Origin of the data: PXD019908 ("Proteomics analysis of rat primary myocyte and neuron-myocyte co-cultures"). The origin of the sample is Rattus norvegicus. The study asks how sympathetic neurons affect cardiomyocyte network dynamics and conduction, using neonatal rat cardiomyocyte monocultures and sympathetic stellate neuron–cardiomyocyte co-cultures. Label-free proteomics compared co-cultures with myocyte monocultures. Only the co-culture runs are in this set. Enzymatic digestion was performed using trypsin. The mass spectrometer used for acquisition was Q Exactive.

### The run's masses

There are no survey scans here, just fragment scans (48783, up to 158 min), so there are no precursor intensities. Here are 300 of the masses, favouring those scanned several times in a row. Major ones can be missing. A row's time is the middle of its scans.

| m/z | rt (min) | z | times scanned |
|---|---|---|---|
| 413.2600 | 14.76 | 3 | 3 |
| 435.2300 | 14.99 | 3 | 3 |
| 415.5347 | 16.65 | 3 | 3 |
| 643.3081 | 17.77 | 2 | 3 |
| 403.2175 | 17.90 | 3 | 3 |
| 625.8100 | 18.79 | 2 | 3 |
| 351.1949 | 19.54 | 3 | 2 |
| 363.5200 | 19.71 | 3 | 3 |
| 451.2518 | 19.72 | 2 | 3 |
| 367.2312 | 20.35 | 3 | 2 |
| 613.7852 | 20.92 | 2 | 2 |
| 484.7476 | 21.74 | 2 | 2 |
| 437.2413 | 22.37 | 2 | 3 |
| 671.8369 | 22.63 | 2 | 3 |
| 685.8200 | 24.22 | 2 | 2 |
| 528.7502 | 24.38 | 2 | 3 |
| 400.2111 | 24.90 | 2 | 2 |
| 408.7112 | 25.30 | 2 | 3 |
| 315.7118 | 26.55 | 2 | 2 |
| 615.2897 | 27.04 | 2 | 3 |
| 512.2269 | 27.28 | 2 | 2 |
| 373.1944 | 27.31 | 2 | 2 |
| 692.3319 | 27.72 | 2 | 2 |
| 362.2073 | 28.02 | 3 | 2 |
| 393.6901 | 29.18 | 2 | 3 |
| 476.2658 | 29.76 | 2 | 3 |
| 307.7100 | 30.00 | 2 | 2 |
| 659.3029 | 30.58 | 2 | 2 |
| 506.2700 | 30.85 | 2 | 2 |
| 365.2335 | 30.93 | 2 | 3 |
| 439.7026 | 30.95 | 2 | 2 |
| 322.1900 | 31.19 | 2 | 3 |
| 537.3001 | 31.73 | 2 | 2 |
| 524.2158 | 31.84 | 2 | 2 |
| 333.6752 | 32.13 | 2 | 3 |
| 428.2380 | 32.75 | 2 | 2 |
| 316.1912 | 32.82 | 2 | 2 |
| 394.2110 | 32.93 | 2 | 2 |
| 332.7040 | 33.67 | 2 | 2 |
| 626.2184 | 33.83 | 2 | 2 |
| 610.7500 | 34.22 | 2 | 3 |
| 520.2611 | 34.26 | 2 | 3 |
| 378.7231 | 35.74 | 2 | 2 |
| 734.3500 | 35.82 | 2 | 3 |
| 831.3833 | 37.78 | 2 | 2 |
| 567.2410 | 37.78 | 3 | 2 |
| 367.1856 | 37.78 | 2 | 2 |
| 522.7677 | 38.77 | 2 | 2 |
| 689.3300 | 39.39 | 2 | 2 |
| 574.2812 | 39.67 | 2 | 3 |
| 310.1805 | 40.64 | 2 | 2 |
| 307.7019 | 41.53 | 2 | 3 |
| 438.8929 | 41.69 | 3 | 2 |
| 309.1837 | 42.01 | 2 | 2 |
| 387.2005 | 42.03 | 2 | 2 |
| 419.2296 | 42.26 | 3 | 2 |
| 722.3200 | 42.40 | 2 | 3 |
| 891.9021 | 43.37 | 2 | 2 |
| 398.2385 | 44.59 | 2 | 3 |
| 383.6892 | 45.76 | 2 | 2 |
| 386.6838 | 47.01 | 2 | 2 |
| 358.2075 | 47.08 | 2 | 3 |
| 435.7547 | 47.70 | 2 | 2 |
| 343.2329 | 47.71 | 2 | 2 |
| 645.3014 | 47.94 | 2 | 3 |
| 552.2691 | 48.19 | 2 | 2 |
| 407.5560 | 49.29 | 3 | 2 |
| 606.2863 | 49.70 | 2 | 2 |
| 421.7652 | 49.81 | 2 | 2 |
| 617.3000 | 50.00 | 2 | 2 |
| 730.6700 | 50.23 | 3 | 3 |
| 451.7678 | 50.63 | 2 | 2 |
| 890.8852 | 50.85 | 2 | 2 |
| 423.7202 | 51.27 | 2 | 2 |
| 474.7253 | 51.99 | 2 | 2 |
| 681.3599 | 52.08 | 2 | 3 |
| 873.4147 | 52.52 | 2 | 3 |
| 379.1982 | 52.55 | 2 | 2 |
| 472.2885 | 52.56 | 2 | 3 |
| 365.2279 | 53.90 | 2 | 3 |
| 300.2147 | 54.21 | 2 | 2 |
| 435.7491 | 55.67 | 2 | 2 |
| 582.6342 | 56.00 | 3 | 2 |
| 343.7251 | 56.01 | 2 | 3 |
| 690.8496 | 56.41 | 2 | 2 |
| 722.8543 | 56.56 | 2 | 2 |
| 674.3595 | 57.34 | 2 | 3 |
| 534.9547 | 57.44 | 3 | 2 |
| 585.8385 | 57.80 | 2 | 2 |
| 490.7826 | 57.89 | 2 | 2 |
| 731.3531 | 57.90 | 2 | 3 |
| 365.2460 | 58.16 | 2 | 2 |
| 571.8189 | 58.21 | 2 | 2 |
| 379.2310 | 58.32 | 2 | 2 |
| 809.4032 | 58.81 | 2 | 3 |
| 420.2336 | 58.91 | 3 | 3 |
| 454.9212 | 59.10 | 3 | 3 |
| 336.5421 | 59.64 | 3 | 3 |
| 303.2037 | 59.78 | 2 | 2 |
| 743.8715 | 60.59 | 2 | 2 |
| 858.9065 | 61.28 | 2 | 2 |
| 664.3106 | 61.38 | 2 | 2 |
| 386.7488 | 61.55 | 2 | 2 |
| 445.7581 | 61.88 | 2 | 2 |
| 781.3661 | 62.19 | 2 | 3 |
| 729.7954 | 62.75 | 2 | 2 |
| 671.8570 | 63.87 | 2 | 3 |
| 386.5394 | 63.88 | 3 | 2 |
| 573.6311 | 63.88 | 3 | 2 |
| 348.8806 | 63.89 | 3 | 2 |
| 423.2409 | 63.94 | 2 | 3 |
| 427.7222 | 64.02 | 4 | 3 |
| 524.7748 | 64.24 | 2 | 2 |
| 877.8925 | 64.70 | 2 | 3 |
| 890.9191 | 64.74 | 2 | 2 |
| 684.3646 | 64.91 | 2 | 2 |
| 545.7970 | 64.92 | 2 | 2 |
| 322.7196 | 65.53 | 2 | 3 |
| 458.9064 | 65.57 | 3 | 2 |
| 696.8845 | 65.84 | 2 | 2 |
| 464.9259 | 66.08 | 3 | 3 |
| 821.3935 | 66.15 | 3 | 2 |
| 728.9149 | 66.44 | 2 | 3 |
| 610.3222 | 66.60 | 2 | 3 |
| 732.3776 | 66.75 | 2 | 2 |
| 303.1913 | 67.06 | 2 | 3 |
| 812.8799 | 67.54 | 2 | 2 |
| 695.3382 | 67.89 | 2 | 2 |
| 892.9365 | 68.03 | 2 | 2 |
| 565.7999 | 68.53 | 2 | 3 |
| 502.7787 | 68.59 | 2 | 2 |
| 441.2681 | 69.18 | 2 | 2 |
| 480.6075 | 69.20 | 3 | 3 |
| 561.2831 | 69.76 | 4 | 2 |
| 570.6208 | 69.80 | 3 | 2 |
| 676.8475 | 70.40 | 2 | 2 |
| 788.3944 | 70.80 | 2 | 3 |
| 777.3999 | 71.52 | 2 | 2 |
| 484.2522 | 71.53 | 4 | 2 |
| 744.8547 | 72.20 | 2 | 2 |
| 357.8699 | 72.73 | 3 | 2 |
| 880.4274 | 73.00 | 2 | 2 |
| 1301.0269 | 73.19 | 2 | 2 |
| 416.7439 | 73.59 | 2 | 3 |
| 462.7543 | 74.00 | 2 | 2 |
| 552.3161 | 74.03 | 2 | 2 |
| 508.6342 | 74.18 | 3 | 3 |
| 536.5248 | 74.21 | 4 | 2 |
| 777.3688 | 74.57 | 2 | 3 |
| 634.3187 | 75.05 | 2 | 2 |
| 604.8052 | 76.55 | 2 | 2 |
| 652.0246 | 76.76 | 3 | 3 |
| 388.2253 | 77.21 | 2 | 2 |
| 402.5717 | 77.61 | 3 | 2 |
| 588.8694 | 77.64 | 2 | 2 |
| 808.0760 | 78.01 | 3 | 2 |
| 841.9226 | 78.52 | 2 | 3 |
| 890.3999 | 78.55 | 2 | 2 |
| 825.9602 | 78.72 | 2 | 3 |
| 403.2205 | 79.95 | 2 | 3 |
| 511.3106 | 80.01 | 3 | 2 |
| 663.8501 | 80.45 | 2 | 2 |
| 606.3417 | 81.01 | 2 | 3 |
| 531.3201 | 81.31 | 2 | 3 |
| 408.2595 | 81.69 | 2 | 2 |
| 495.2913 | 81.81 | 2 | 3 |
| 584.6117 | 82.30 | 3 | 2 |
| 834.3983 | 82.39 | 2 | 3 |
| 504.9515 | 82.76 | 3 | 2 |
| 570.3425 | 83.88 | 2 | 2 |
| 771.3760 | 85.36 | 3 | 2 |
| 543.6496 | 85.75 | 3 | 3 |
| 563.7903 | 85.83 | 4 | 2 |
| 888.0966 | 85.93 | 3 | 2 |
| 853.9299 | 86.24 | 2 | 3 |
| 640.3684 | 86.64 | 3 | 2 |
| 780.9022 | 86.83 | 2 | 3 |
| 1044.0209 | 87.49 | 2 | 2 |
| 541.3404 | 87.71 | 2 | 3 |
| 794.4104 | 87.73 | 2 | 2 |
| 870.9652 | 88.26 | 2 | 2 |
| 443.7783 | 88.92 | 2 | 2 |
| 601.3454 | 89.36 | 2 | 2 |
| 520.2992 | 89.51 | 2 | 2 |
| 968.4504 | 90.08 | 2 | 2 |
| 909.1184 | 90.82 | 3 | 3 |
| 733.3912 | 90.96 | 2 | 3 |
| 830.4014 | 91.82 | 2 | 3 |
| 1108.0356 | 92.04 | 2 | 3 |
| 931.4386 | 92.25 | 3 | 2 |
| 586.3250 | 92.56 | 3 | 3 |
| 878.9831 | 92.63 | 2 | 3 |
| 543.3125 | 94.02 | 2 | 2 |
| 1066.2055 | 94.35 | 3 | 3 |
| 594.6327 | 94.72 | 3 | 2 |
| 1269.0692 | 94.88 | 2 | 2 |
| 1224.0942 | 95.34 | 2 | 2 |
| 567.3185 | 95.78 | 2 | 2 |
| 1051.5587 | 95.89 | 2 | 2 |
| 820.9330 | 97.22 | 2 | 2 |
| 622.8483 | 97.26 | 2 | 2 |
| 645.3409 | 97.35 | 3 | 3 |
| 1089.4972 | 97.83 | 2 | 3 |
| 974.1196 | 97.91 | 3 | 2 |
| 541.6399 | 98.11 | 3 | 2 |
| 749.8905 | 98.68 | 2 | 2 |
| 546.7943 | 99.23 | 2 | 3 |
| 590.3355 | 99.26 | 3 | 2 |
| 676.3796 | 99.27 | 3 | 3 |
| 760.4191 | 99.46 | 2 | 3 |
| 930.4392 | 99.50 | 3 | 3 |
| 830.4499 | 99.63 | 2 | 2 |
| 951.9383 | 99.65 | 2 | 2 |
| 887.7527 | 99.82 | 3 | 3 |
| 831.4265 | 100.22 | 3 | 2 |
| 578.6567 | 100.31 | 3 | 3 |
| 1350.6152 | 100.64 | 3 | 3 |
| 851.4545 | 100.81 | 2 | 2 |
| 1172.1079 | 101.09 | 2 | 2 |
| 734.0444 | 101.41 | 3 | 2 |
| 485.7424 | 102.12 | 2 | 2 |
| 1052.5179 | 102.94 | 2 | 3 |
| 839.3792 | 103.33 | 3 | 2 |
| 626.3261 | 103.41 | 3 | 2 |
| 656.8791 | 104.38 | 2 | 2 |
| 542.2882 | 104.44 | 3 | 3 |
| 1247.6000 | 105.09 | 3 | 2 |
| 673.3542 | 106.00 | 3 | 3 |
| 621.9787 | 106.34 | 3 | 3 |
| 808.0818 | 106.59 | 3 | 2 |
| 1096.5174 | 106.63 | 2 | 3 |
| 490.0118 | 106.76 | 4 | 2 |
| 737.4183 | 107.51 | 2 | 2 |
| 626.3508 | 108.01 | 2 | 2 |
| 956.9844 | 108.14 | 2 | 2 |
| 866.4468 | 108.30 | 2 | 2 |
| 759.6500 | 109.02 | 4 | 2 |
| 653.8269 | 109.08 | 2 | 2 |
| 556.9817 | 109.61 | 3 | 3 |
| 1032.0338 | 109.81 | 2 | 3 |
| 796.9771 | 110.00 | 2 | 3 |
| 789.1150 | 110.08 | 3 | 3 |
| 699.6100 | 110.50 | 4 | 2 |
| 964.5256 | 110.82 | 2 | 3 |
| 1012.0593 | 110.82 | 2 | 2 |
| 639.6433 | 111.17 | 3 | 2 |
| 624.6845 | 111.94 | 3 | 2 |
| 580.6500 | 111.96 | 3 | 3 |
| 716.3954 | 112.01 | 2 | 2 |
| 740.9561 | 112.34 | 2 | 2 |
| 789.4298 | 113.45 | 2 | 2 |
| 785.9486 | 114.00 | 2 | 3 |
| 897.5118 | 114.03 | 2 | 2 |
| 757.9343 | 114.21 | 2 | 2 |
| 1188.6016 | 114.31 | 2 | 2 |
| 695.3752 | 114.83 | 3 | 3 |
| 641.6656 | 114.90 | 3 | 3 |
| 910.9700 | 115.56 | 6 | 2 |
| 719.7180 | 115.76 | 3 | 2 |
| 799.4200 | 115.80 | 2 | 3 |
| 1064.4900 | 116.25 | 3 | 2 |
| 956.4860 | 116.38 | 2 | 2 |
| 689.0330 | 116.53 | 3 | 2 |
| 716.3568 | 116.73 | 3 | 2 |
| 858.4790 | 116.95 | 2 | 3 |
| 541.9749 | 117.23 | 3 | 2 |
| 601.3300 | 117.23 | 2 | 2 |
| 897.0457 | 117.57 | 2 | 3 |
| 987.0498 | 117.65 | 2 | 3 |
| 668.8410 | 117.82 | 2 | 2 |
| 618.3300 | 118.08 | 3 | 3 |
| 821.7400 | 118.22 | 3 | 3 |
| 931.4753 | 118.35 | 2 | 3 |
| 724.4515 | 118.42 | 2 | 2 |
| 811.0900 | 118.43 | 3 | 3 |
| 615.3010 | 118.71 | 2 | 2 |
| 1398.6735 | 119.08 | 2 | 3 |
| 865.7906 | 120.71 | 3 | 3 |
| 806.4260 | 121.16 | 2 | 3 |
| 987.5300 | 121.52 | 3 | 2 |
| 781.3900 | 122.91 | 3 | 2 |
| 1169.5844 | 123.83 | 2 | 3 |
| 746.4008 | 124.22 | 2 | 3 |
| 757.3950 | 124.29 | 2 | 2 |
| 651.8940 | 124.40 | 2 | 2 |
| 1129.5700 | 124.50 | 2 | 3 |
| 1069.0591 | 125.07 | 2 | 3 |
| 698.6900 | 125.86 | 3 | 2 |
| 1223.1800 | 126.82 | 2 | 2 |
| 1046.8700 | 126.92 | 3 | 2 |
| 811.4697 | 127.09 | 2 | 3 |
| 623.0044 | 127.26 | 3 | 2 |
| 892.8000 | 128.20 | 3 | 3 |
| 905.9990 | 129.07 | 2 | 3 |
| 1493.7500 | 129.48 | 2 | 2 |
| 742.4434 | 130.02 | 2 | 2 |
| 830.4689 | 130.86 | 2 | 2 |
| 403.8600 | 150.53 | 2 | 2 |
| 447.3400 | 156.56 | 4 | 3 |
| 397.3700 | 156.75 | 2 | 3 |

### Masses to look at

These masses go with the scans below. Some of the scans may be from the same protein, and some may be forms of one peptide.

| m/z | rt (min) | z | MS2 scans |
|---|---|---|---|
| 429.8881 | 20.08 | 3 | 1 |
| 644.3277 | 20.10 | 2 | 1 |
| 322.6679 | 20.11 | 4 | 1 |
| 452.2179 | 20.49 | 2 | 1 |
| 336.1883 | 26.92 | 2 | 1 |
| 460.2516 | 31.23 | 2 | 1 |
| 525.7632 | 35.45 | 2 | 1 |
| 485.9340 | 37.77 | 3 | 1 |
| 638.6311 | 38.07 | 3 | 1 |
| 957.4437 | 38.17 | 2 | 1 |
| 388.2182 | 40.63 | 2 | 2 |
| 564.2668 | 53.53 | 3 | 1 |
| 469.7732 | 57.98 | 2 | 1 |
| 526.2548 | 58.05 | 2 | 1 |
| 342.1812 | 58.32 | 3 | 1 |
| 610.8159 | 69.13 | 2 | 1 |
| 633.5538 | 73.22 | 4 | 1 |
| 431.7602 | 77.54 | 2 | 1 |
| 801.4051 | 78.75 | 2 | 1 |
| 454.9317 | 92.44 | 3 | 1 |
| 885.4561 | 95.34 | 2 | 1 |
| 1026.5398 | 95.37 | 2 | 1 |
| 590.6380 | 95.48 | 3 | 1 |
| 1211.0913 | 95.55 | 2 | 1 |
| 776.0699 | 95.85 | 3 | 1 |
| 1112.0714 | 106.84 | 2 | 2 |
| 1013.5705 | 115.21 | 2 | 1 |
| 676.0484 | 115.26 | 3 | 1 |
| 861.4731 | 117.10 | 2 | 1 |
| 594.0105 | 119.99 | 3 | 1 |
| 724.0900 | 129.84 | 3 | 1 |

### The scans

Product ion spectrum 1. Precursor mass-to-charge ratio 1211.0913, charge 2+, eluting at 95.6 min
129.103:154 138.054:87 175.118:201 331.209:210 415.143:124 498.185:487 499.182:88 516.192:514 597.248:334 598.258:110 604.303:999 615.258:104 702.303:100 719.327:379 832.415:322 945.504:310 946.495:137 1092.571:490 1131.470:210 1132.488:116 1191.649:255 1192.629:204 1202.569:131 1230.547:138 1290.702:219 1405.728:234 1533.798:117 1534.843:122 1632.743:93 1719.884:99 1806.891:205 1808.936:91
Putative IDs:
* [Gln->pyro-Glu]-QTSDTVSGEKDVVFLIDGSEGVR | near certain
From: Collagen alpha-3(VI) chain (Col6a3, A0A8I6AHL9)
Assigned peaks: y1+ 175.118, y3+ 331.209, b4+ 415.143, b5-H2O+ 498.185, b5+ 516.192, b6-H2O+ 597.248, y6+ 604.303, b6+ 615.258, b7+ 702.303, y7+ 719.327, y8+ 832.415, y9+ 945.504, y10+ 1092.571, b11+ 1131.470, y11+ 1191.649, precursor-NH3++ 1202.569, b12+ 1230.547, y12+ 1290.702, y13+ 1405.728, y14+ 1533.798, y16+ 1719.884, y17+ 1806.891

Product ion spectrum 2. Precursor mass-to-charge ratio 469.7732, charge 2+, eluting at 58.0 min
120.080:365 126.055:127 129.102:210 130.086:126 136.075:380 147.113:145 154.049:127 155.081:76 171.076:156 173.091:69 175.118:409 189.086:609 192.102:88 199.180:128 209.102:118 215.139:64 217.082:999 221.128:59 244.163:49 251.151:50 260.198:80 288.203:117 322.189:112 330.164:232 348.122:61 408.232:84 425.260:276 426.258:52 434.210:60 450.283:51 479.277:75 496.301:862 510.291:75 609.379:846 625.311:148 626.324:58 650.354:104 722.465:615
Putative IDs:
* SELLAHLR | near certain
From: Collagen alpha-3(VI) chain (Col6a3, A0A8I6AHL9)
Assigned peaks: y1+ 175.118, a2+ 189.086, internal AH 209.102, b2+ 217.082, internal HL 251.151, y2+ 288.203, b3+ 330.164, y3-NH3+ 408.232, y3+ 425.260, y7++ 426.258, y4-NH3+ 479.277, y4+ 496.301, y5+ 609.379, y6+ 722.465

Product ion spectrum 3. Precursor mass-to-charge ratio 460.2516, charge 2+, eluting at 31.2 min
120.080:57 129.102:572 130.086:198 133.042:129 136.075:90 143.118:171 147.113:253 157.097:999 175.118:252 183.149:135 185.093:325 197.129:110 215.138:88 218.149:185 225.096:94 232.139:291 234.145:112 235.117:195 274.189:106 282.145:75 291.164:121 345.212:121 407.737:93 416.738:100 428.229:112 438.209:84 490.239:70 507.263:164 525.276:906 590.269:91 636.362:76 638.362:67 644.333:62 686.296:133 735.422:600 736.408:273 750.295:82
Putative IDs:
* SPPIPHGSK | near certain
From: 1,4-alpha-glucan branching enzyme (Gbe1, A0A0G2JTB2)
Assigned peaks: y1-H2O+ 129.102, y1-NH3+ 130.086, y1+ 147.113, a2+ 157.097, b2+ 185.093, y2+ 234.145, internal PH 235.117, b3+ 282.145, y3+ 291.164, y8-H2O++ 407.737, y8++ 416.738, y4+ 428.229, y5-H2O+ 507.263, y5+ 525.276, y6+ 638.362, y7+ 735.422

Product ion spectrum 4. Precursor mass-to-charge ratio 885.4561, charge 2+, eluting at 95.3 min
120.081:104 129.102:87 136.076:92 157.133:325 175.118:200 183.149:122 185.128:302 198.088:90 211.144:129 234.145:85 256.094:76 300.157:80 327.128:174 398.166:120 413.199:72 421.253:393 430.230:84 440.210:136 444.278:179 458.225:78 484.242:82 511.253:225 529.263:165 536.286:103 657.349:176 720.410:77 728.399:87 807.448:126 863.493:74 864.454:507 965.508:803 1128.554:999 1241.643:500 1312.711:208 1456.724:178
Putative IDs:
* ALEGSALYTGSALDFVR | near certain
From: Collagen alpha-3(VI) chain (Col6a3, A0A8I6AHL9)
Assigned peaks: Imm-F 120.081, Imm-Y 136.076, a2+ 157.133, y1+ 175.118, b2+ 185.128, internal LEG 300.157, y3+ 421.253, a5+ 430.230, b5-H2O+ 440.210, b5+ 458.225, b6-H2O+ 511.253, b6+ 529.263, y4+ 536.286, y6+ 720.410, y7+ 807.448, y8+ 864.454, y9+ 965.508, y10+ 1128.554, y11+ 1241.643, y12+ 1312.711, y14+ 1456.724

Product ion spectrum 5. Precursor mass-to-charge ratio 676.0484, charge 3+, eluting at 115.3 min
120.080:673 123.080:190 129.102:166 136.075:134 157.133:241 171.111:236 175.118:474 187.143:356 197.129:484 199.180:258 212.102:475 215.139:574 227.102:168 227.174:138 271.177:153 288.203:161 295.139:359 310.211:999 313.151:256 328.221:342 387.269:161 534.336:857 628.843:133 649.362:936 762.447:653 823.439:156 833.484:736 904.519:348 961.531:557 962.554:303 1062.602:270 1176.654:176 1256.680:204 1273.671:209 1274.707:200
Putative IDs:
* LTLLGGPTPNTGAALDFVLR | near certain
From: Collagen alpha-3(VI) chain (Col6a3, A0A8I6AHL9)
Assigned peaks: Imm-F 120.080, internal LG 171.111, y1+ 175.118, a2+ 187.143, b2-H2O+ 197.129, internal LL-CO 199.180, internal PN 212.102, b2+ 215.139, internal LL 227.174, y2-NH3+ 271.177, y2+ 288.203, internal TPN-H2O 295.139, b3-H2O+ 310.211, internal TPN 313.151, b3+ 328.221, y3+ 387.269, y4+ 534.336, y5+ 649.362, y6+ 762.447, y7+ 833.484, y8+ 904.519, y9+ 961.531, y12+ 1273.671

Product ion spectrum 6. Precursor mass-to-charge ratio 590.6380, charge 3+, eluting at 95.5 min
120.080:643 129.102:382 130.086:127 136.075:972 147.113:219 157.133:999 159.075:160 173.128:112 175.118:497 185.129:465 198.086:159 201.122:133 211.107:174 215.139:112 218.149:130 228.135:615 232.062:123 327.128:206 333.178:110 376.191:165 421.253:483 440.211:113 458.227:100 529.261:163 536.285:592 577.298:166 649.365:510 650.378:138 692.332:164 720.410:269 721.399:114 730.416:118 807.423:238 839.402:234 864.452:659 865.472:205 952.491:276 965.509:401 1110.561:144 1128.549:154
The same neutral mass as scan 4, at another charge and at about the same time. Recurring here: scan 4's b6+, y1+, y3+, y4+, y6+, y8+, y9+ and y10+.
Putative IDs:
* ALEGSALYTGSALDFVR | near certain
From: Collagen alpha-3(VI) chain (Col6a3, A0A8I6AHL9)
Assigned peaks: Imm-F 120.080, Imm-Y 136.075, a2+ 157.133, internal SA 159.075, y1+ 175.118, b2+ 185.129, y3+ 421.253, b5-H2O+ 440.211, b5+ 458.227, b6+ 529.261, y4+ 536.285, y5+ 649.365, y6+ 720.410, y7+ 807.423, y8+ 864.452, y9+ 965.509, y10-H2O+ 1110.561, y10+ 1128.549

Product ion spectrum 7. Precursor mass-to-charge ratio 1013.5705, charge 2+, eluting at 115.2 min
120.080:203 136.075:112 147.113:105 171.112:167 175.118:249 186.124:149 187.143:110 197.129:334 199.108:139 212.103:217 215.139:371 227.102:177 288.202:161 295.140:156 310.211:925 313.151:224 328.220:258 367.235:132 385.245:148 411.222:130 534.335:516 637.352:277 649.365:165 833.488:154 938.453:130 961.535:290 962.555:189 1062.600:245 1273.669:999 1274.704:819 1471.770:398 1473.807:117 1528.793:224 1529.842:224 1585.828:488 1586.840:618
Same neutral mass as scan 5, at another charge and at about the same time. The peaks in common include that scan's b3+, y1+, y2+, y4+, y5+, y7+, y9+ and y12+.
Putative IDs:
* LTLLGGPTPNTGAALDFVLR | near certain
From: Collagen alpha-3(VI) chain (Col6a3, A0A8I6AHL9)
Assigned peaks: Imm-F 120.080, internal LG 171.112, y1+ 175.118, a2+ 187.143, b2-H2O+ 197.129, internal PT 199.108, internal PN 212.103, b2+ 215.139, y2+ 288.202, internal TPN-H2O 295.140, b3-H2O+ 310.211, internal TPN 313.151, b3+ 328.220, internal TLLG 385.245, y4+ 534.335, y12++ 637.352, y5+ 649.365, y7+ 833.488, y9+ 961.535, y10+ 1062.600, y12+ 1273.669, y14+ 1471.770, y15+ 1528.793, y16+ 1585.828, y16+ 13C 1586.840

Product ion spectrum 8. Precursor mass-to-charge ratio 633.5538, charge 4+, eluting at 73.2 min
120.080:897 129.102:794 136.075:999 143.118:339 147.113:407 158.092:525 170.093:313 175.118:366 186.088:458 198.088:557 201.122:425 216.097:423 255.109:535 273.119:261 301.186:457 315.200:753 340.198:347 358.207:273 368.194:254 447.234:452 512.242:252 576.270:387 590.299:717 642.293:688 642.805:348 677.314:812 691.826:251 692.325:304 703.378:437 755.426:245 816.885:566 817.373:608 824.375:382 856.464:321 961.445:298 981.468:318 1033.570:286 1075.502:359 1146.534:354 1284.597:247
Putative IDs:
* GGTGLNAGSALSYVHANHFTEAGGSR | near certain
From: Collagen alpha-3(VI) chain (Col6a3, A0A8I6AHL9)
Assigned peaks: Imm-F 120.080, Imm-Y 136.075, y1-NH3+ 158.092, y1+ 175.118, internal NA 186.088, b3-H2O+ 198.088, internal LS 201.122, b3+ 216.097, b4-H2O+ 255.109, b4+ 273.119, b5-H2O+ 368.194, y5+ 447.234, y6+ 576.270, y12++ 642.293, y7+ 677.314, y13++ 691.826, y13++ 13C 692.325, y15++ 816.885, y8+ 824.375, y9+ 961.445, y10+ 1075.502, y11+ 1146.534

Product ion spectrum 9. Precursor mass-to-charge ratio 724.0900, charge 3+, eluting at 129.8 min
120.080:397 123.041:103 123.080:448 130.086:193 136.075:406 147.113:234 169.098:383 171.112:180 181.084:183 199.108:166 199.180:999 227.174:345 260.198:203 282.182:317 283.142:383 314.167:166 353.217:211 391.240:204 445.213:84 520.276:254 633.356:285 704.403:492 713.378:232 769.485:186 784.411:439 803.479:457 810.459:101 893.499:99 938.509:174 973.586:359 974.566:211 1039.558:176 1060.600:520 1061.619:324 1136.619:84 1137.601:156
Putative IDs: unknown

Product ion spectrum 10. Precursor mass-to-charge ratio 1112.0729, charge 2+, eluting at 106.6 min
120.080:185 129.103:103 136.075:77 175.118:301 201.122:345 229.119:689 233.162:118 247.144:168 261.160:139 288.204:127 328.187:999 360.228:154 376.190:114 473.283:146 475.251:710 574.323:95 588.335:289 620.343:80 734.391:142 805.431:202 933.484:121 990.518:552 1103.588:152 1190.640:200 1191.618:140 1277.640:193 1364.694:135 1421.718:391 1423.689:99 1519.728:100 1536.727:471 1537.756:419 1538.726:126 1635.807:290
Putative IDs:
* DIVFLVDGSSSLGQANFNAIR | near certain
From: Collagen alpha-3(VI) chain (Col6a3, A0A8I6AHL9)
Assigned peaks: Imm-F 120.080, y1+ 175.118, a2+ 201.122, b2+ 229.119, internal FL-CO 233.162, internal VF 247.144, internal FL 261.160, y2+ 288.204, b3+ 328.187, internal IVF 360.228, y4+ 473.283, b4+ 475.251, b5+ 588.335, y5+ 620.343, y6+ 734.391, y7+ 805.431, y8+ 933.484, y9+ 990.518, y10+ 1103.588, y11+ 1190.640, y12+ 1277.640, y13+ 1364.694, y14+ 1421.718, y15-NH3+ 1519.728, y15+ 1536.727, y16+ 1635.807

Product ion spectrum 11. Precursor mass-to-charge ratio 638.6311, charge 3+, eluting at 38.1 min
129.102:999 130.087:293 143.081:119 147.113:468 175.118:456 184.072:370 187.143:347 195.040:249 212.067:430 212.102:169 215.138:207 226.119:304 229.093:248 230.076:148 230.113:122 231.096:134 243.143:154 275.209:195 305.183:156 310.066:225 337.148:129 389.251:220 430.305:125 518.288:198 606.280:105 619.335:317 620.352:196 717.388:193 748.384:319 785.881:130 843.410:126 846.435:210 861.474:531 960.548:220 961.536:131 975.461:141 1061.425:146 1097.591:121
Putative IDs:
* NNDNTEEHVLETENKK | near certain
From: B-cell receptor-associated protein (Bcap29, Q5XIU4)
Assigned peaks: y1-H2O+ 129.102, y1-NH3+ 130.087, y1+ 147.113, b2-NH3+ 212.067, b2+ 229.093, internal ND 230.076, internal TE 231.096, y2+ 275.209, y3+ 389.251, y4+ 518.288, y5+ 619.335, y6+ 748.384, y13++ 785.881, y14++ 843.410, y7+ 861.474, y8+ 960.548, y9+ 1097.591

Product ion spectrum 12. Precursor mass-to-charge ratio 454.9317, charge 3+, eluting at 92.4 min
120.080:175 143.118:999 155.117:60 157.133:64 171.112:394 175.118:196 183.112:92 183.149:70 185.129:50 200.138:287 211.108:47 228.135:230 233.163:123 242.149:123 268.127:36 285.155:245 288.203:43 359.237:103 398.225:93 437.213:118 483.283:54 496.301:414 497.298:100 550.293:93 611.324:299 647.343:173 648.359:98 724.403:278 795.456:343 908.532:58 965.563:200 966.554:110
Putative IDs:
* GLNLGLALDHALR | near certain
From: Collagen alpha-3(VI) chain (Col6a3, A0A8I6AHL9)
Assigned peaks: a2+ 143.118, internal LA-CO 157.133, b2+ 171.112, y1+ 175.118, internal LA 185.129, internal LN-CO 200.138, internal LN 228.135, internal GLA 242.149, b3-NH3+ 268.127, b3+ 285.155, y2+ 288.203, y3+ 359.237, y7++ 398.225, internal ALDH 437.213, y9++ 483.283, y4+ 496.301, y5+ 611.324, y6+ 724.403, y7+ 795.456, y8+ 908.532, y9+ 965.563

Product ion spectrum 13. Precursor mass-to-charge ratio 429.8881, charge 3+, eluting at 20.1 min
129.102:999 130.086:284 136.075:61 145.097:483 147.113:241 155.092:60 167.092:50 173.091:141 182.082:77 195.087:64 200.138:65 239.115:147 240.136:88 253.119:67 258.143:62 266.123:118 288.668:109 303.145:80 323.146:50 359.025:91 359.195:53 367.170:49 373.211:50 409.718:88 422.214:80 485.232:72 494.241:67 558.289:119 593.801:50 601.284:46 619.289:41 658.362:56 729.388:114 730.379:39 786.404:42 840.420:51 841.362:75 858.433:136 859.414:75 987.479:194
Putative IDs:
* TAKEEAERPEK | near certain
From: Glucosidase 2 subunit beta (Prkcsh, F7EM53)
Assigned peaks: y1-H2O+ 129.102, y1-NH3+ 130.086, a2+ 145.097, y1+ 147.113, b2+ 173.091, internal AK 200.138, y2-H2O+ 258.143, y3+ 373.211, y8-H2O++ 485.232, y8++ 494.241, y9++ 558.289, y10++ 593.801, y5+ 658.362, y6+ 729.388, y7-H2O+ 840.420, y7+ 858.433, y8+ 987.479

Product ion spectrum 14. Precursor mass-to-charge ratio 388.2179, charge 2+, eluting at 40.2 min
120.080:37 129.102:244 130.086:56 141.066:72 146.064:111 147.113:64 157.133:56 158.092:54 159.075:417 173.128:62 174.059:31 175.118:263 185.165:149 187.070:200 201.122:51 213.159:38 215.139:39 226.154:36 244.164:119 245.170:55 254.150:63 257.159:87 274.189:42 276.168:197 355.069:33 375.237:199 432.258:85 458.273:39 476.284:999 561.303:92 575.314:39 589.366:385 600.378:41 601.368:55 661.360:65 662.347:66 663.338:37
Putative IDs:
* DAITTVR | near certain
From: Collagen alpha-3(VI) chain (Col6a3, A0A8I6AHL9)
Assigned peaks: y1-NH3+ 158.092, a2+ 159.075, internal TV-CO 173.128, y1+ 175.118, b2+ 187.070, internal TV 201.122, internal IT 215.139, y2-NH3+ 257.159, y2+ 274.189, y3+ 375.237, y4-H2O+ 458.273, y4+ 476.284, y5+ 589.366

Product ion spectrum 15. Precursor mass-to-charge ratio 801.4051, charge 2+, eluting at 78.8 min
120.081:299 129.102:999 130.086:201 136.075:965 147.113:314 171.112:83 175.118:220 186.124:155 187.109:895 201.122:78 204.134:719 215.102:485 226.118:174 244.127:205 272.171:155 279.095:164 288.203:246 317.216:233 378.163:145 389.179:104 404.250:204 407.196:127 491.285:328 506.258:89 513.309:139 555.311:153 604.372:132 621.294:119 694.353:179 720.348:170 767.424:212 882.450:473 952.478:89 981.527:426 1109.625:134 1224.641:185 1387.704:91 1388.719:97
Putative IDs:
* DVYDKVDYLSSLGK | near certain
From: Flotillin-2 (Flot2, Q9Z2S9)
Assigned peaks: y1-H2O+ 129.102, y1-NH3+ 130.086, Imm-Y 136.075, y1+ 147.113, internal LG 171.112, y2-H2O+ 186.124, a2+ 187.109, internal LS 201.122, y2+ 204.134, b2+ 215.102, internal DK 244.127, internal YD 279.095, y3+ 317.216, b3+ 378.163, y4+ 404.250, y5+ 491.285, internal VYDK 506.258, y10++ 555.311, y6+ 604.372, b5+ 621.294, y12++ 694.353, b6+ 720.348, y7+ 767.424, y8+ 882.450, y9+ 981.527, y10+ 1109.625, y11+ 1224.641, y12+ 1387.704, y12+ 13C 1388.719

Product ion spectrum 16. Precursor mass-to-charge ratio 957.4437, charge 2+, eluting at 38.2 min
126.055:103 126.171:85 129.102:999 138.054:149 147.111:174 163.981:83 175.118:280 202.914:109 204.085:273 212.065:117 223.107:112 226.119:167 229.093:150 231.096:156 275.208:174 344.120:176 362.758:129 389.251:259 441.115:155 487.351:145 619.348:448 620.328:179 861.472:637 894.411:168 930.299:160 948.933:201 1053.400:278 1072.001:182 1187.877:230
The same neutral mass as scan 11, in a different charge state and at about the same time. The peaks in common include scan 11's b2+, y1+, y2+, y3+, y5+ and y7+.
Putative IDs:
* NNDNTEEHVLETENKK | very likely
From: B-cell receptor-associated protein (Bcap29, Q5XIU4)
Assigned peaks: y1-H2O+ 129.102, y1+ 147.111, b2-NH3+ 212.065, b2+ 229.093, y2+ 275.208, b3+ 344.120, y3+ 389.251, y5+ 619.348, y7+ 861.472, precursor-NH3++ 948.933

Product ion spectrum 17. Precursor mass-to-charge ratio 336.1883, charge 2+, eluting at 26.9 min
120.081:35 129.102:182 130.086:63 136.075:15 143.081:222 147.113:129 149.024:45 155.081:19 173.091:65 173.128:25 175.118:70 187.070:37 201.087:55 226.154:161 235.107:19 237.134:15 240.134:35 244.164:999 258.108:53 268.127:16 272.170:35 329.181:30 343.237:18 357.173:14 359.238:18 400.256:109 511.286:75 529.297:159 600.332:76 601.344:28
Putative IDs:
* AAEGVPK | near certain
From: Collagen alpha-3(VI) chain (Col6a3, A0A8I6AHL9)
Assigned peaks: y1-H2O+ 129.102, y1-NH3+ 130.086, b2+ 143.081, y1+ 147.113, internal AE-CO 173.091, internal EG 187.070, internal AE 201.087, y2-H2O+ 226.154, y2+ 244.164, internal AEG 258.108, y3+ 343.237, internal AEGV 357.173, y4+ 400.256, y5-H2O+ 511.286, y5+ 529.297, y6+ 600.332

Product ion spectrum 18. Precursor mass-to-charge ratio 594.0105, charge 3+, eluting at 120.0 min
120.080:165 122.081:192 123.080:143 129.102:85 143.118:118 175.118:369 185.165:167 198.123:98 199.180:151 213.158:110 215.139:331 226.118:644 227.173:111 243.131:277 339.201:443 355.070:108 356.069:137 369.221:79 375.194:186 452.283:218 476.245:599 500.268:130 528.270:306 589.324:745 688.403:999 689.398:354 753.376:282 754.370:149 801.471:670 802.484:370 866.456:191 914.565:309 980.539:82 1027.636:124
Putative IDs:
* IEEGVPQLLIVLTAER | near certain
From: Collagen alpha-3(VI) chain (Col6a3, A0A8I6AHL9)
Assigned peaks: y1+ 175.118, internal IV-CO 185.165, internal PQ-CO 198.123, internal LL-CO 199.180, internal IV 213.158, a2+ 215.139, internal PQ 226.118, internal LL 227.173, b2+ 243.131, internal PQL 339.201, y3+ 375.194, internal PQLL 452.283, y4+ 476.245, a5+ 500.268, b5+ 528.270, y5+ 589.324, y6+ 688.403, b7+ 753.376, y7+ 801.471, b8+ 866.456, y8+ 914.565, y9+ 1027.636

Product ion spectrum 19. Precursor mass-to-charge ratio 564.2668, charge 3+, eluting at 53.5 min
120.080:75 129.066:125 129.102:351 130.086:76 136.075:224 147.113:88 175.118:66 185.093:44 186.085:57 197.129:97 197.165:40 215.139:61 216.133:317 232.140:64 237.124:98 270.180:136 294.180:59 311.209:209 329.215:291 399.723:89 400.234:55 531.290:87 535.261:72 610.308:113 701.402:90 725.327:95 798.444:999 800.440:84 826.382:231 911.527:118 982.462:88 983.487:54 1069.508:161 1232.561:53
Putative IDs:
* AGQTTYSGVTDC[Carbamidomethyl]FRK | near certain
From: Electrogenic aspartate/glutamate antiporter SLC25A13, mitochondrial (Slc25a13, F1LZW6)
Assigned peaks: Imm-F 120.080, b2+ 129.066, y1-H2O+ 129.102, y1-NH3+ 130.086, Imm-Y 136.075, y1+ 147.113, y9++ 535.261, y4+ 610.308, y5+ 725.327, y6+ 826.382, y8+ 982.462, y9+ 1069.508, y10+ 1232.561

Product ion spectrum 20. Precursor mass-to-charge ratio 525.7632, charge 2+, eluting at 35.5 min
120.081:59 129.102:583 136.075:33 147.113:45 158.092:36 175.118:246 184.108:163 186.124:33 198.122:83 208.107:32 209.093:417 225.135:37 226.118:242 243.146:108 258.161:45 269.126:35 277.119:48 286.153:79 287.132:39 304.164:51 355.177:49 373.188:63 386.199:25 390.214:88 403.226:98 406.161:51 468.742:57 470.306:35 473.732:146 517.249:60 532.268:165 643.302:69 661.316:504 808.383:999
Putative IDs:
* NKFEEVER | near certain
From: Glucosidase 2 subunit beta (Prkcsh, F7EM53)
Assigned peaks: Imm-F 120.081, y1-NH3+ 158.092, y1+ 175.118, b2-H2O+ 225.135, b2-NH3+ 226.118, b2+ 243.146, internal FE 277.119, y2-H2O+ 286.153, y2-NH3+ 287.132, y2+ 304.164, b3-NH3+ 373.188, y3-NH3+ 386.199, b3+ 390.214, y3+ 403.226, internal FEE 406.161, y7++ 468.742, precursor-NH3++ 517.249, y4+ 532.268, y5-H2O+ 643.302, y5+ 661.316, y6+ 808.383

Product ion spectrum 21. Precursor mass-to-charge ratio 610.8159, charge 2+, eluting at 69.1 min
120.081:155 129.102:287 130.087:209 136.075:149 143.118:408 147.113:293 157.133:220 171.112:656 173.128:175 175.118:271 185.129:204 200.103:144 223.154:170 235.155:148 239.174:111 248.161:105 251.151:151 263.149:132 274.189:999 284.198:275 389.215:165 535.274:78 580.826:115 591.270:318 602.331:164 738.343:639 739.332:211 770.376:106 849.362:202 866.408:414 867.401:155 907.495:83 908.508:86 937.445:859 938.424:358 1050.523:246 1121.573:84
Putative IDs:
* VAIAQFSDDVR | near certain
From: Collagen alpha-3(VI) chain (Col6a3, A0A8I6AHL9)
Assigned peaks: Imm-F 120.081, a2+ 143.118, internal AI-CO 157.133, b2+ 171.112, y1+ 175.118, internal AI 185.129, internal AQ 200.103, y2+ 274.189, b3+ 284.198, y3+ 389.215, y5+ 591.270, y6+ 738.343, y7-NH3+ 849.362, y7+ 866.408, y8+ 937.445, y9+ 1050.523, y10+ 1121.573

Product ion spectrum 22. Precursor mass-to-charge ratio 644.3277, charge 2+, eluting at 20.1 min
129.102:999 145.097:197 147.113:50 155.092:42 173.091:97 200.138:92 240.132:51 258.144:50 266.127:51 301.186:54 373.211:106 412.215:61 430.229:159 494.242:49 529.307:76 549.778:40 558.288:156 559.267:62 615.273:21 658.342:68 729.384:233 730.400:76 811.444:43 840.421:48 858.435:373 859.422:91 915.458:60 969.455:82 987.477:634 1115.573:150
Same neutral mass as scan 13, in a different charge state and at about the same time. Recurring here: scan 13's b2+, y1+, y3+, y6+, y7+, y8+, y8++ and y9++.
Putative IDs:
* TAKEEAERPEK | near certain
From: Glucosidase 2 subunit beta (Prkcsh, F7EM53)
Assigned peaks: y1-H2O+ 129.102, a2+ 145.097, y1+ 147.113, b2+ 173.091, internal AK 200.138, y2-H2O+ 258.144, b3+ 301.186, y3+ 373.211, b4-H2O+ 412.215, b4+ 430.229, y8++ 494.242, y4+ 529.307, y9-NH3++ 549.778, y9++ 558.288, b5+ 559.267, y5+ 658.342, y6+ 729.384, y7-H2O+ 840.421, y7+ 858.435, b8+ 915.458, y8-H2O+ 969.455, y8+ 987.477, y9+ 1115.573

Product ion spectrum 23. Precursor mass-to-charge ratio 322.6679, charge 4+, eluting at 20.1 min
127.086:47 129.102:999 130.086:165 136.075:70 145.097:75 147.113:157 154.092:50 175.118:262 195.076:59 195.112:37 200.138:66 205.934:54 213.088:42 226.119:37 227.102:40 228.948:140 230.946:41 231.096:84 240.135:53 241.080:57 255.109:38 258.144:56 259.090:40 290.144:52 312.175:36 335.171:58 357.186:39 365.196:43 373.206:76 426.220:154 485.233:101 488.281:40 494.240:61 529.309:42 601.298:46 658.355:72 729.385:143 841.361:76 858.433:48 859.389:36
Same neutral mass as scan 13, at another charge and at about the same time. Recurring here: that scan's y1+, y3+, y5+, y6+, y7+ and y8++.
Putative IDs:
* TAKEEAERPEK | near certain
From: Glucosidase 2 subunit beta (Prkcsh, F7EM53)
Assigned peaks: y1-H2O+ 129.102, y1-NH3+ 130.086, a2+ 145.097, y1+ 147.113, y2-H2O+ 258.144, internal AER 357.186, y6++ 365.196, y3+ 373.206, y8-H2O++ 485.233, y8++ 494.240, y4+ 529.309, y5+ 658.355, y6+ 729.385, y7+ 858.433

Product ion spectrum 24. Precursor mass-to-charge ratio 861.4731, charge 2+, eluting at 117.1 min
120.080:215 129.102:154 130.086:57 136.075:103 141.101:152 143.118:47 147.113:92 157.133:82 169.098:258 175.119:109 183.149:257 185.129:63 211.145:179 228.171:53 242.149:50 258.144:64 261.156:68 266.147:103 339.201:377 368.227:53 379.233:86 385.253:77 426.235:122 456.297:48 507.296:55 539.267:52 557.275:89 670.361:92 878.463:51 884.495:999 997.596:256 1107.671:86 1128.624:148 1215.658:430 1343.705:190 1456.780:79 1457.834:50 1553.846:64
Putative IDs:
* PAPLQSMLPSLMAPLR | near certain
From: Collagen alpha-3(VI) chain (Col6a3, A0A8I6AHL9)
Assigned peaks: a2+ 141.101, b2+ 169.098, y1+ 175.119, internal PL-CO 183.149, internal PL 211.145, internal LQ 242.149, b3+ 266.147, internal PLQ 339.201, y3-NH3+ 368.227, b4+ 379.233, y3+ 385.253, internal PLQS 426.235, y4+ 456.297, b5+ 507.296, internal PLQSM 557.275, internal PLQSML 670.361, y8+ 884.495, y9+ 997.596, y10+ 1128.624, y11+ 1215.658, y12+ 1343.705, y13+ 1456.780, y14+ 1553.846

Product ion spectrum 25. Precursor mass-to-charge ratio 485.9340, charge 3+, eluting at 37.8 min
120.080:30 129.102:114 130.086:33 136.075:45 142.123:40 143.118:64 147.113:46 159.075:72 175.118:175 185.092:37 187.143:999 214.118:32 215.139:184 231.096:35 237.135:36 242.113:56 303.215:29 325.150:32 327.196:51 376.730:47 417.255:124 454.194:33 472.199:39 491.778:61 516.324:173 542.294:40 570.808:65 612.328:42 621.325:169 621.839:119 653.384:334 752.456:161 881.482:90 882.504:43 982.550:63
Putative IDs:
* TLTGTTEVHVNKR | near certain
From: Collagen alpha-3(VI) chain (Col6a3, A0A8I6AHL9)
Assigned peaks: internal TG 159.075, y1+ 175.118, a2+ 187.143, internal VN 214.118, b2+ 215.139, internal TE 231.096, internal VH 237.135, y2+ 303.215, y5++ 327.196, y6++ 376.730, y3+ 417.255, y8++ 491.778, y4+ 516.324, y9++ 542.294, y10++ 570.808, y11-H2O++ 612.328, y11++ 621.325, y5+ 653.384, y6+ 752.456, y7+ 881.482, y8+ 982.550

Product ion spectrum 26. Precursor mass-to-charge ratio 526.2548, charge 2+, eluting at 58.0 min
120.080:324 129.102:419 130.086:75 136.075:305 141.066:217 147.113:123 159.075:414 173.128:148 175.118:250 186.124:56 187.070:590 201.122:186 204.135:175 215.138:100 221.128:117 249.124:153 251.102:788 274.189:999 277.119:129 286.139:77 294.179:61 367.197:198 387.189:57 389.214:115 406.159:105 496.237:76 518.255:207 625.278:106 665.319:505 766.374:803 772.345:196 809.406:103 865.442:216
Putative IDs:
* GEVTFEDVR | near certain
From: Electrogenic aspartate/glutamate antiporter SLC25A13, mitochondrial (Slc25a13, F1LZW6)
Assigned peaks: Imm-F 120.080, a2+ 159.075, internal VT-CO 173.128, y1+ 175.118, b2+ 187.070, internal VT 201.122, internal TF-CO 221.128, internal TF 249.124, y2+ 274.189, internal FE 277.119, b3+ 286.139, b4+ 387.189, y3+ 389.214, y4+ 518.255, y5+ 665.319, y6+ 766.374, y7+ 865.442

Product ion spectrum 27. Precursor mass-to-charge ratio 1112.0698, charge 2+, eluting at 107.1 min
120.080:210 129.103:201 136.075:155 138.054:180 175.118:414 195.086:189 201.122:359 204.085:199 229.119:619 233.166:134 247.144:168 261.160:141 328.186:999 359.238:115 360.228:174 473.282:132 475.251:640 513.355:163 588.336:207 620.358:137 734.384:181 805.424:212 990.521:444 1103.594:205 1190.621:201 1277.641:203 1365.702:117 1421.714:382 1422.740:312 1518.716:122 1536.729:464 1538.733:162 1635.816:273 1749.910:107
The same precursor as scan 10. The peaks in common include that scan's y7+, y9+, y10+, y11+, y12+, y14+, y15+ and y16+.
Putative IDs:
* DIVFLVDGSSSLGQANFNAIR | near certain
From: Collagen alpha-3(VI) chain (Col6a3, A0A8I6AHL9)
Assigned peaks: Imm-F 120.080, y1+ 175.118, a2+ 201.122, b2+ 229.119, internal VF 247.144, internal FL 261.160, b3+ 328.186, y3+ 359.238, internal IVF 360.228, y4+ 473.282, b4+ 475.251, b5+ 588.336, y5+ 620.358, y6+ 734.384, y7+ 805.424, y9+ 990.521, y10+ 1103.594, y11+ 1190.621, y12+ 1277.641, y14+ 1421.714, y15-H2O+ 1518.716, y15+ 1536.729, y16+ 1635.816

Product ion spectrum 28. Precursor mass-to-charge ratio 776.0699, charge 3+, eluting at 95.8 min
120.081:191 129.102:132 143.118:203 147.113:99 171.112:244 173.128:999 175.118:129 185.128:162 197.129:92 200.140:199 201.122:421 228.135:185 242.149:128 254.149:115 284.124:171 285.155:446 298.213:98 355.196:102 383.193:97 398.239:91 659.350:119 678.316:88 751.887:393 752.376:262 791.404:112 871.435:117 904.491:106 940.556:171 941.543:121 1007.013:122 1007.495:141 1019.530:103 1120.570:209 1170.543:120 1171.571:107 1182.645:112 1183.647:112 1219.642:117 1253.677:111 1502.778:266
Putative IDs:
* SILGTLTVEQ[Deamidated]IYQDRDQFAK | likely
* SILGTLTVEQIYQDRDQFAK picked at isotope +1 | long shot
From: Flotillin-2 (Flot2, Q9Z2S9), if the peptide is right
Assigned peaks (first sequence): Imm-F 120.081, y1-H2O+ 129.102, y1+ 147.113, a2+ 173.128, y2-H2O+ 200.140, b2+ 201.122, y14++ 871.435, y17++ 1007.013, y8+ 1007.495, y9+ 1170.543

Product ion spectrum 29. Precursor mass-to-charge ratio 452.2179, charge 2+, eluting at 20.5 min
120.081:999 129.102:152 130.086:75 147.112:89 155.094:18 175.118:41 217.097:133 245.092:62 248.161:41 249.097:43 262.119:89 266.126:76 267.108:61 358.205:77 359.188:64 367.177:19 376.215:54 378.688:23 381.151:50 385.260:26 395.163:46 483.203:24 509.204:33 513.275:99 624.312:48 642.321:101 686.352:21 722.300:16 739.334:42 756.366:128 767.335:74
Putative IDs:
* FNEHQTK | near certain
From: Collagen alpha-3(VI) chain (Col6a3, A0A8I6AHL9)
Assigned peaks: Imm-F 120.081, y1-H2O+ 129.102, y1-NH3+ 130.086, y1+ 147.112, b2-NH3+ 245.092, y2+ 248.161, internal EH-H2O 249.097, b2+ 262.119, internal HQ 266.126, internal EH 267.108, y3-H2O+ 358.205, y3-NH3+ 359.188, y3+ 376.215, y6++ 378.688, internal NEH 381.151, y4+ 513.275, y5-H2O+ 624.312, y5+ 642.321, y6-NH3+ 739.334, y6+ 756.366

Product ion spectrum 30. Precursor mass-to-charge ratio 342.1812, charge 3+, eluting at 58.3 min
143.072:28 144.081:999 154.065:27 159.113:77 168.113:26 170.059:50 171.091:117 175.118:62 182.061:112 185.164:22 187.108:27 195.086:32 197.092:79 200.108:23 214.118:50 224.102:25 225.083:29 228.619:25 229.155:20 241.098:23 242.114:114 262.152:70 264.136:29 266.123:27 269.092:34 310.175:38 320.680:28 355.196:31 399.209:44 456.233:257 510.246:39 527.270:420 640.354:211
Putative IDs:
* QQQLHQSR | very likely
From: KIAA1328 homolog (Kiaa1328, A0A8I6G470)
Assigned peaks: y1+ 175.118, y2+ 262.152, y4++ 264.136, y5++ 320.680, y4-NH3+ 510.246, y4+ 527.270, y5+ 640.354

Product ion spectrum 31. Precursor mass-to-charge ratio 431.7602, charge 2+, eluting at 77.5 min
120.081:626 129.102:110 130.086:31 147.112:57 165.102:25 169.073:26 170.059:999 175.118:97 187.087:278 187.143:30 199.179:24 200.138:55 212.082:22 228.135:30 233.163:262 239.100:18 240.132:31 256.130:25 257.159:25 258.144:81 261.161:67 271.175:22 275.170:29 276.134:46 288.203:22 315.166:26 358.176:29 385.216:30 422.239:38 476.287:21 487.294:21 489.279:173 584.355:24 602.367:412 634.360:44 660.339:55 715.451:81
Putative IDs:
* FLLSNIR | near certain
From: 1,4-alpha-glucan branching enzyme (Gbe1, A0A0G2JTB2)
Assigned peaks: Imm-F 120.081, y1+ 175.118, internal NI-CO 200.138, internal NI 228.135, a2+ 233.163, b2+ 261.161, y2-NH3+ 271.175, y2+ 288.203, internal LSN 315.166, y3-NH3+ 385.216, y4+ 489.279, y5-H2O+ 584.355, y5+ 602.367, y6+ 715.451

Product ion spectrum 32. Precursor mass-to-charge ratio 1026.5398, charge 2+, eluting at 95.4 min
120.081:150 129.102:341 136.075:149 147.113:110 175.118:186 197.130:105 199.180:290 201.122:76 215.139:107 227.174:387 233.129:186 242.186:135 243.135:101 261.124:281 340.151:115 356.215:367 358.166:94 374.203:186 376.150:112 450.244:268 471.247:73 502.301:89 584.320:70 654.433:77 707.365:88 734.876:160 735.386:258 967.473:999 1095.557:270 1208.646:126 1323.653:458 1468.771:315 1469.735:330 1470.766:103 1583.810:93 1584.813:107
Putative IDs:
* LLEIDPYLKPYAADFQR | near certain
From: 1,4-alpha-glucan branching enzyme (Gbe1, A0A0G2JTB2)
Assigned peaks: Imm-F 120.081, Imm-Y 136.075, y1+ 175.118, a2+ 199.180, internal LE-CO 215.139, b2+ 227.174, internal PY-CO 233.129, internal LK 242.186, internal LE 243.135, internal PY 261.124, b3+ 356.215, internal PYL 374.203, internal DPY 376.150, y3+ 450.244, internal LEID 471.247, internal PYLK 502.301, b5+ 584.320, y12++ 734.876, y8+ 967.473, y9+ 1095.557, y10+ 1208.646, y12+ 1468.771, b13-NH3+ 1470.766, y13+ 1583.810, b14-H2O+ 1584.813

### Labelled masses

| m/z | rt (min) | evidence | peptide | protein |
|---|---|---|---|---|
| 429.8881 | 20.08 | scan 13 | TAKEEAERPEK | Prkcsh |
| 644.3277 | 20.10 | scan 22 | TAKEEAERPEK | Prkcsh |
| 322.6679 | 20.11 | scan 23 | TAKEEAERPEK | Prkcsh |
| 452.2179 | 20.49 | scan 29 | FNEHQTK | Col6a3 |
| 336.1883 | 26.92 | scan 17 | AAEGVPK | Col6a3 |
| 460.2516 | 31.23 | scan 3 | SPPIPHGSK | Gbe1 |
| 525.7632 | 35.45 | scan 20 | NKFEEVER | Prkcsh |
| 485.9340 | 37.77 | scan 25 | TLTGTTEVHVNKR | Col6a3 |
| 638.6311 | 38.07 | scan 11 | NNDNTEEHVLETENKK | Bcap29 |
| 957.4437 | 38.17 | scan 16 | NNDNTEEHVLETENKK | Bcap29 |
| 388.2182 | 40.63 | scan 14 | DAITTVR | Col6a3 |
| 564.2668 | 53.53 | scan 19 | AGQTTYSGVTDC[Carbamidomethyl]FRK | Slc25a13 |
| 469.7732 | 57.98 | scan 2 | SELLAHLR | Col6a3 |
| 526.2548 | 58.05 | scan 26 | GEVTFEDVR | Slc25a13 |
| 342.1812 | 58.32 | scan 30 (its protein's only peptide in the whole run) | QQQLHQSR | KIAA1328 homolog (A0A8I6G470) (rests on one peptide) |
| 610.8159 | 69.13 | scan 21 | VAIAQFSDDVR | Col6a3 |
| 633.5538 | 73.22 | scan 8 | GGTGLNAGSALSYVHANHFTEAGGSR | Col6a3 |
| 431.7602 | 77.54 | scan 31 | FLLSNIR | Gbe1 |
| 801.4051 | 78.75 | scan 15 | DVYDKVDYLSSLGK | Flot2 |
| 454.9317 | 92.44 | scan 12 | GLNLGLALDHALR | Col6a3 |
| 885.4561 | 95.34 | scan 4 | ALEGSALYTGSALDFVR | Col6a3 |
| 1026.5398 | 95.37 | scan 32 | LLEIDPYLKPYAADFQR | Gbe1 |
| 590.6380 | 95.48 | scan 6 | ALEGSALYTGSALDFVR | Col6a3 |
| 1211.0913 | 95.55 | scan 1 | [Gln->pyro-Glu]-QTSDTVSGEKDVVFLIDGSEGVR | Col6a3 |
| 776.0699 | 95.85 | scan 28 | SILGTLTVEQ[Deamidated]IYQDRDQFAK (uncertain) | Flot2, if the peptide is right |
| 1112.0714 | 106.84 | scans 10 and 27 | DIVFLVDGSSSLGQANFNAIR | Col6a3 |
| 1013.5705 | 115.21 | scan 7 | LTLLGGPTPNTGAALDFVLR | Col6a3 |
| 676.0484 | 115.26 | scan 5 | LTLLGGPTPNTGAALDFVLR | Col6a3 |
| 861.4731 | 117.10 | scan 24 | PAPLQSMLPSLMAPLR | Col6a3 |
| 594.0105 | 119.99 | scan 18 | IEEGVPQLLIVLTAER | Col6a3 |
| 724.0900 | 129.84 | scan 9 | unknown | - |

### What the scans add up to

- Scans 1, 2, 4, 5, 6, 7, 8, 10, 12, 14, 17, 18, 21, 24, 25, 27 and 29: 14 peptides of Collagen alpha-3(VI) chain (Col6a3, A0A8I6AHL9). These scans cover residues 445-465, 507-513, 517-533, 545-551, 610-638, 700-707, 713-738, 875-885, 890-896, 913-925, 1017-1039, 1096-1115 and 1126-1141 of its 3316 residues.
- Scans 3, 31 and 32: 3 peptides of 1,4-alpha-glucan branching enzyme (Gbe1, A0A0G2JTB2). These scans cover residues 31-47, 133-141 and 337-343 of its 727 residues.
- Scans 13, 20, 22 and 23: 2 peptides of Glucosidase 2 subunit beta (Prkcsh, F7EM53). These scans cover residues 177-187 and 372-379 of its 525 residues.
- Scans 19 and 26: 2 peptides of Electrogenic aspartate/glutamate antiporter SLC25A13, mitochondrial (Slc25a13, F1LZW6). These scans cover residues 105-113 and 555-569 of its 676 residues.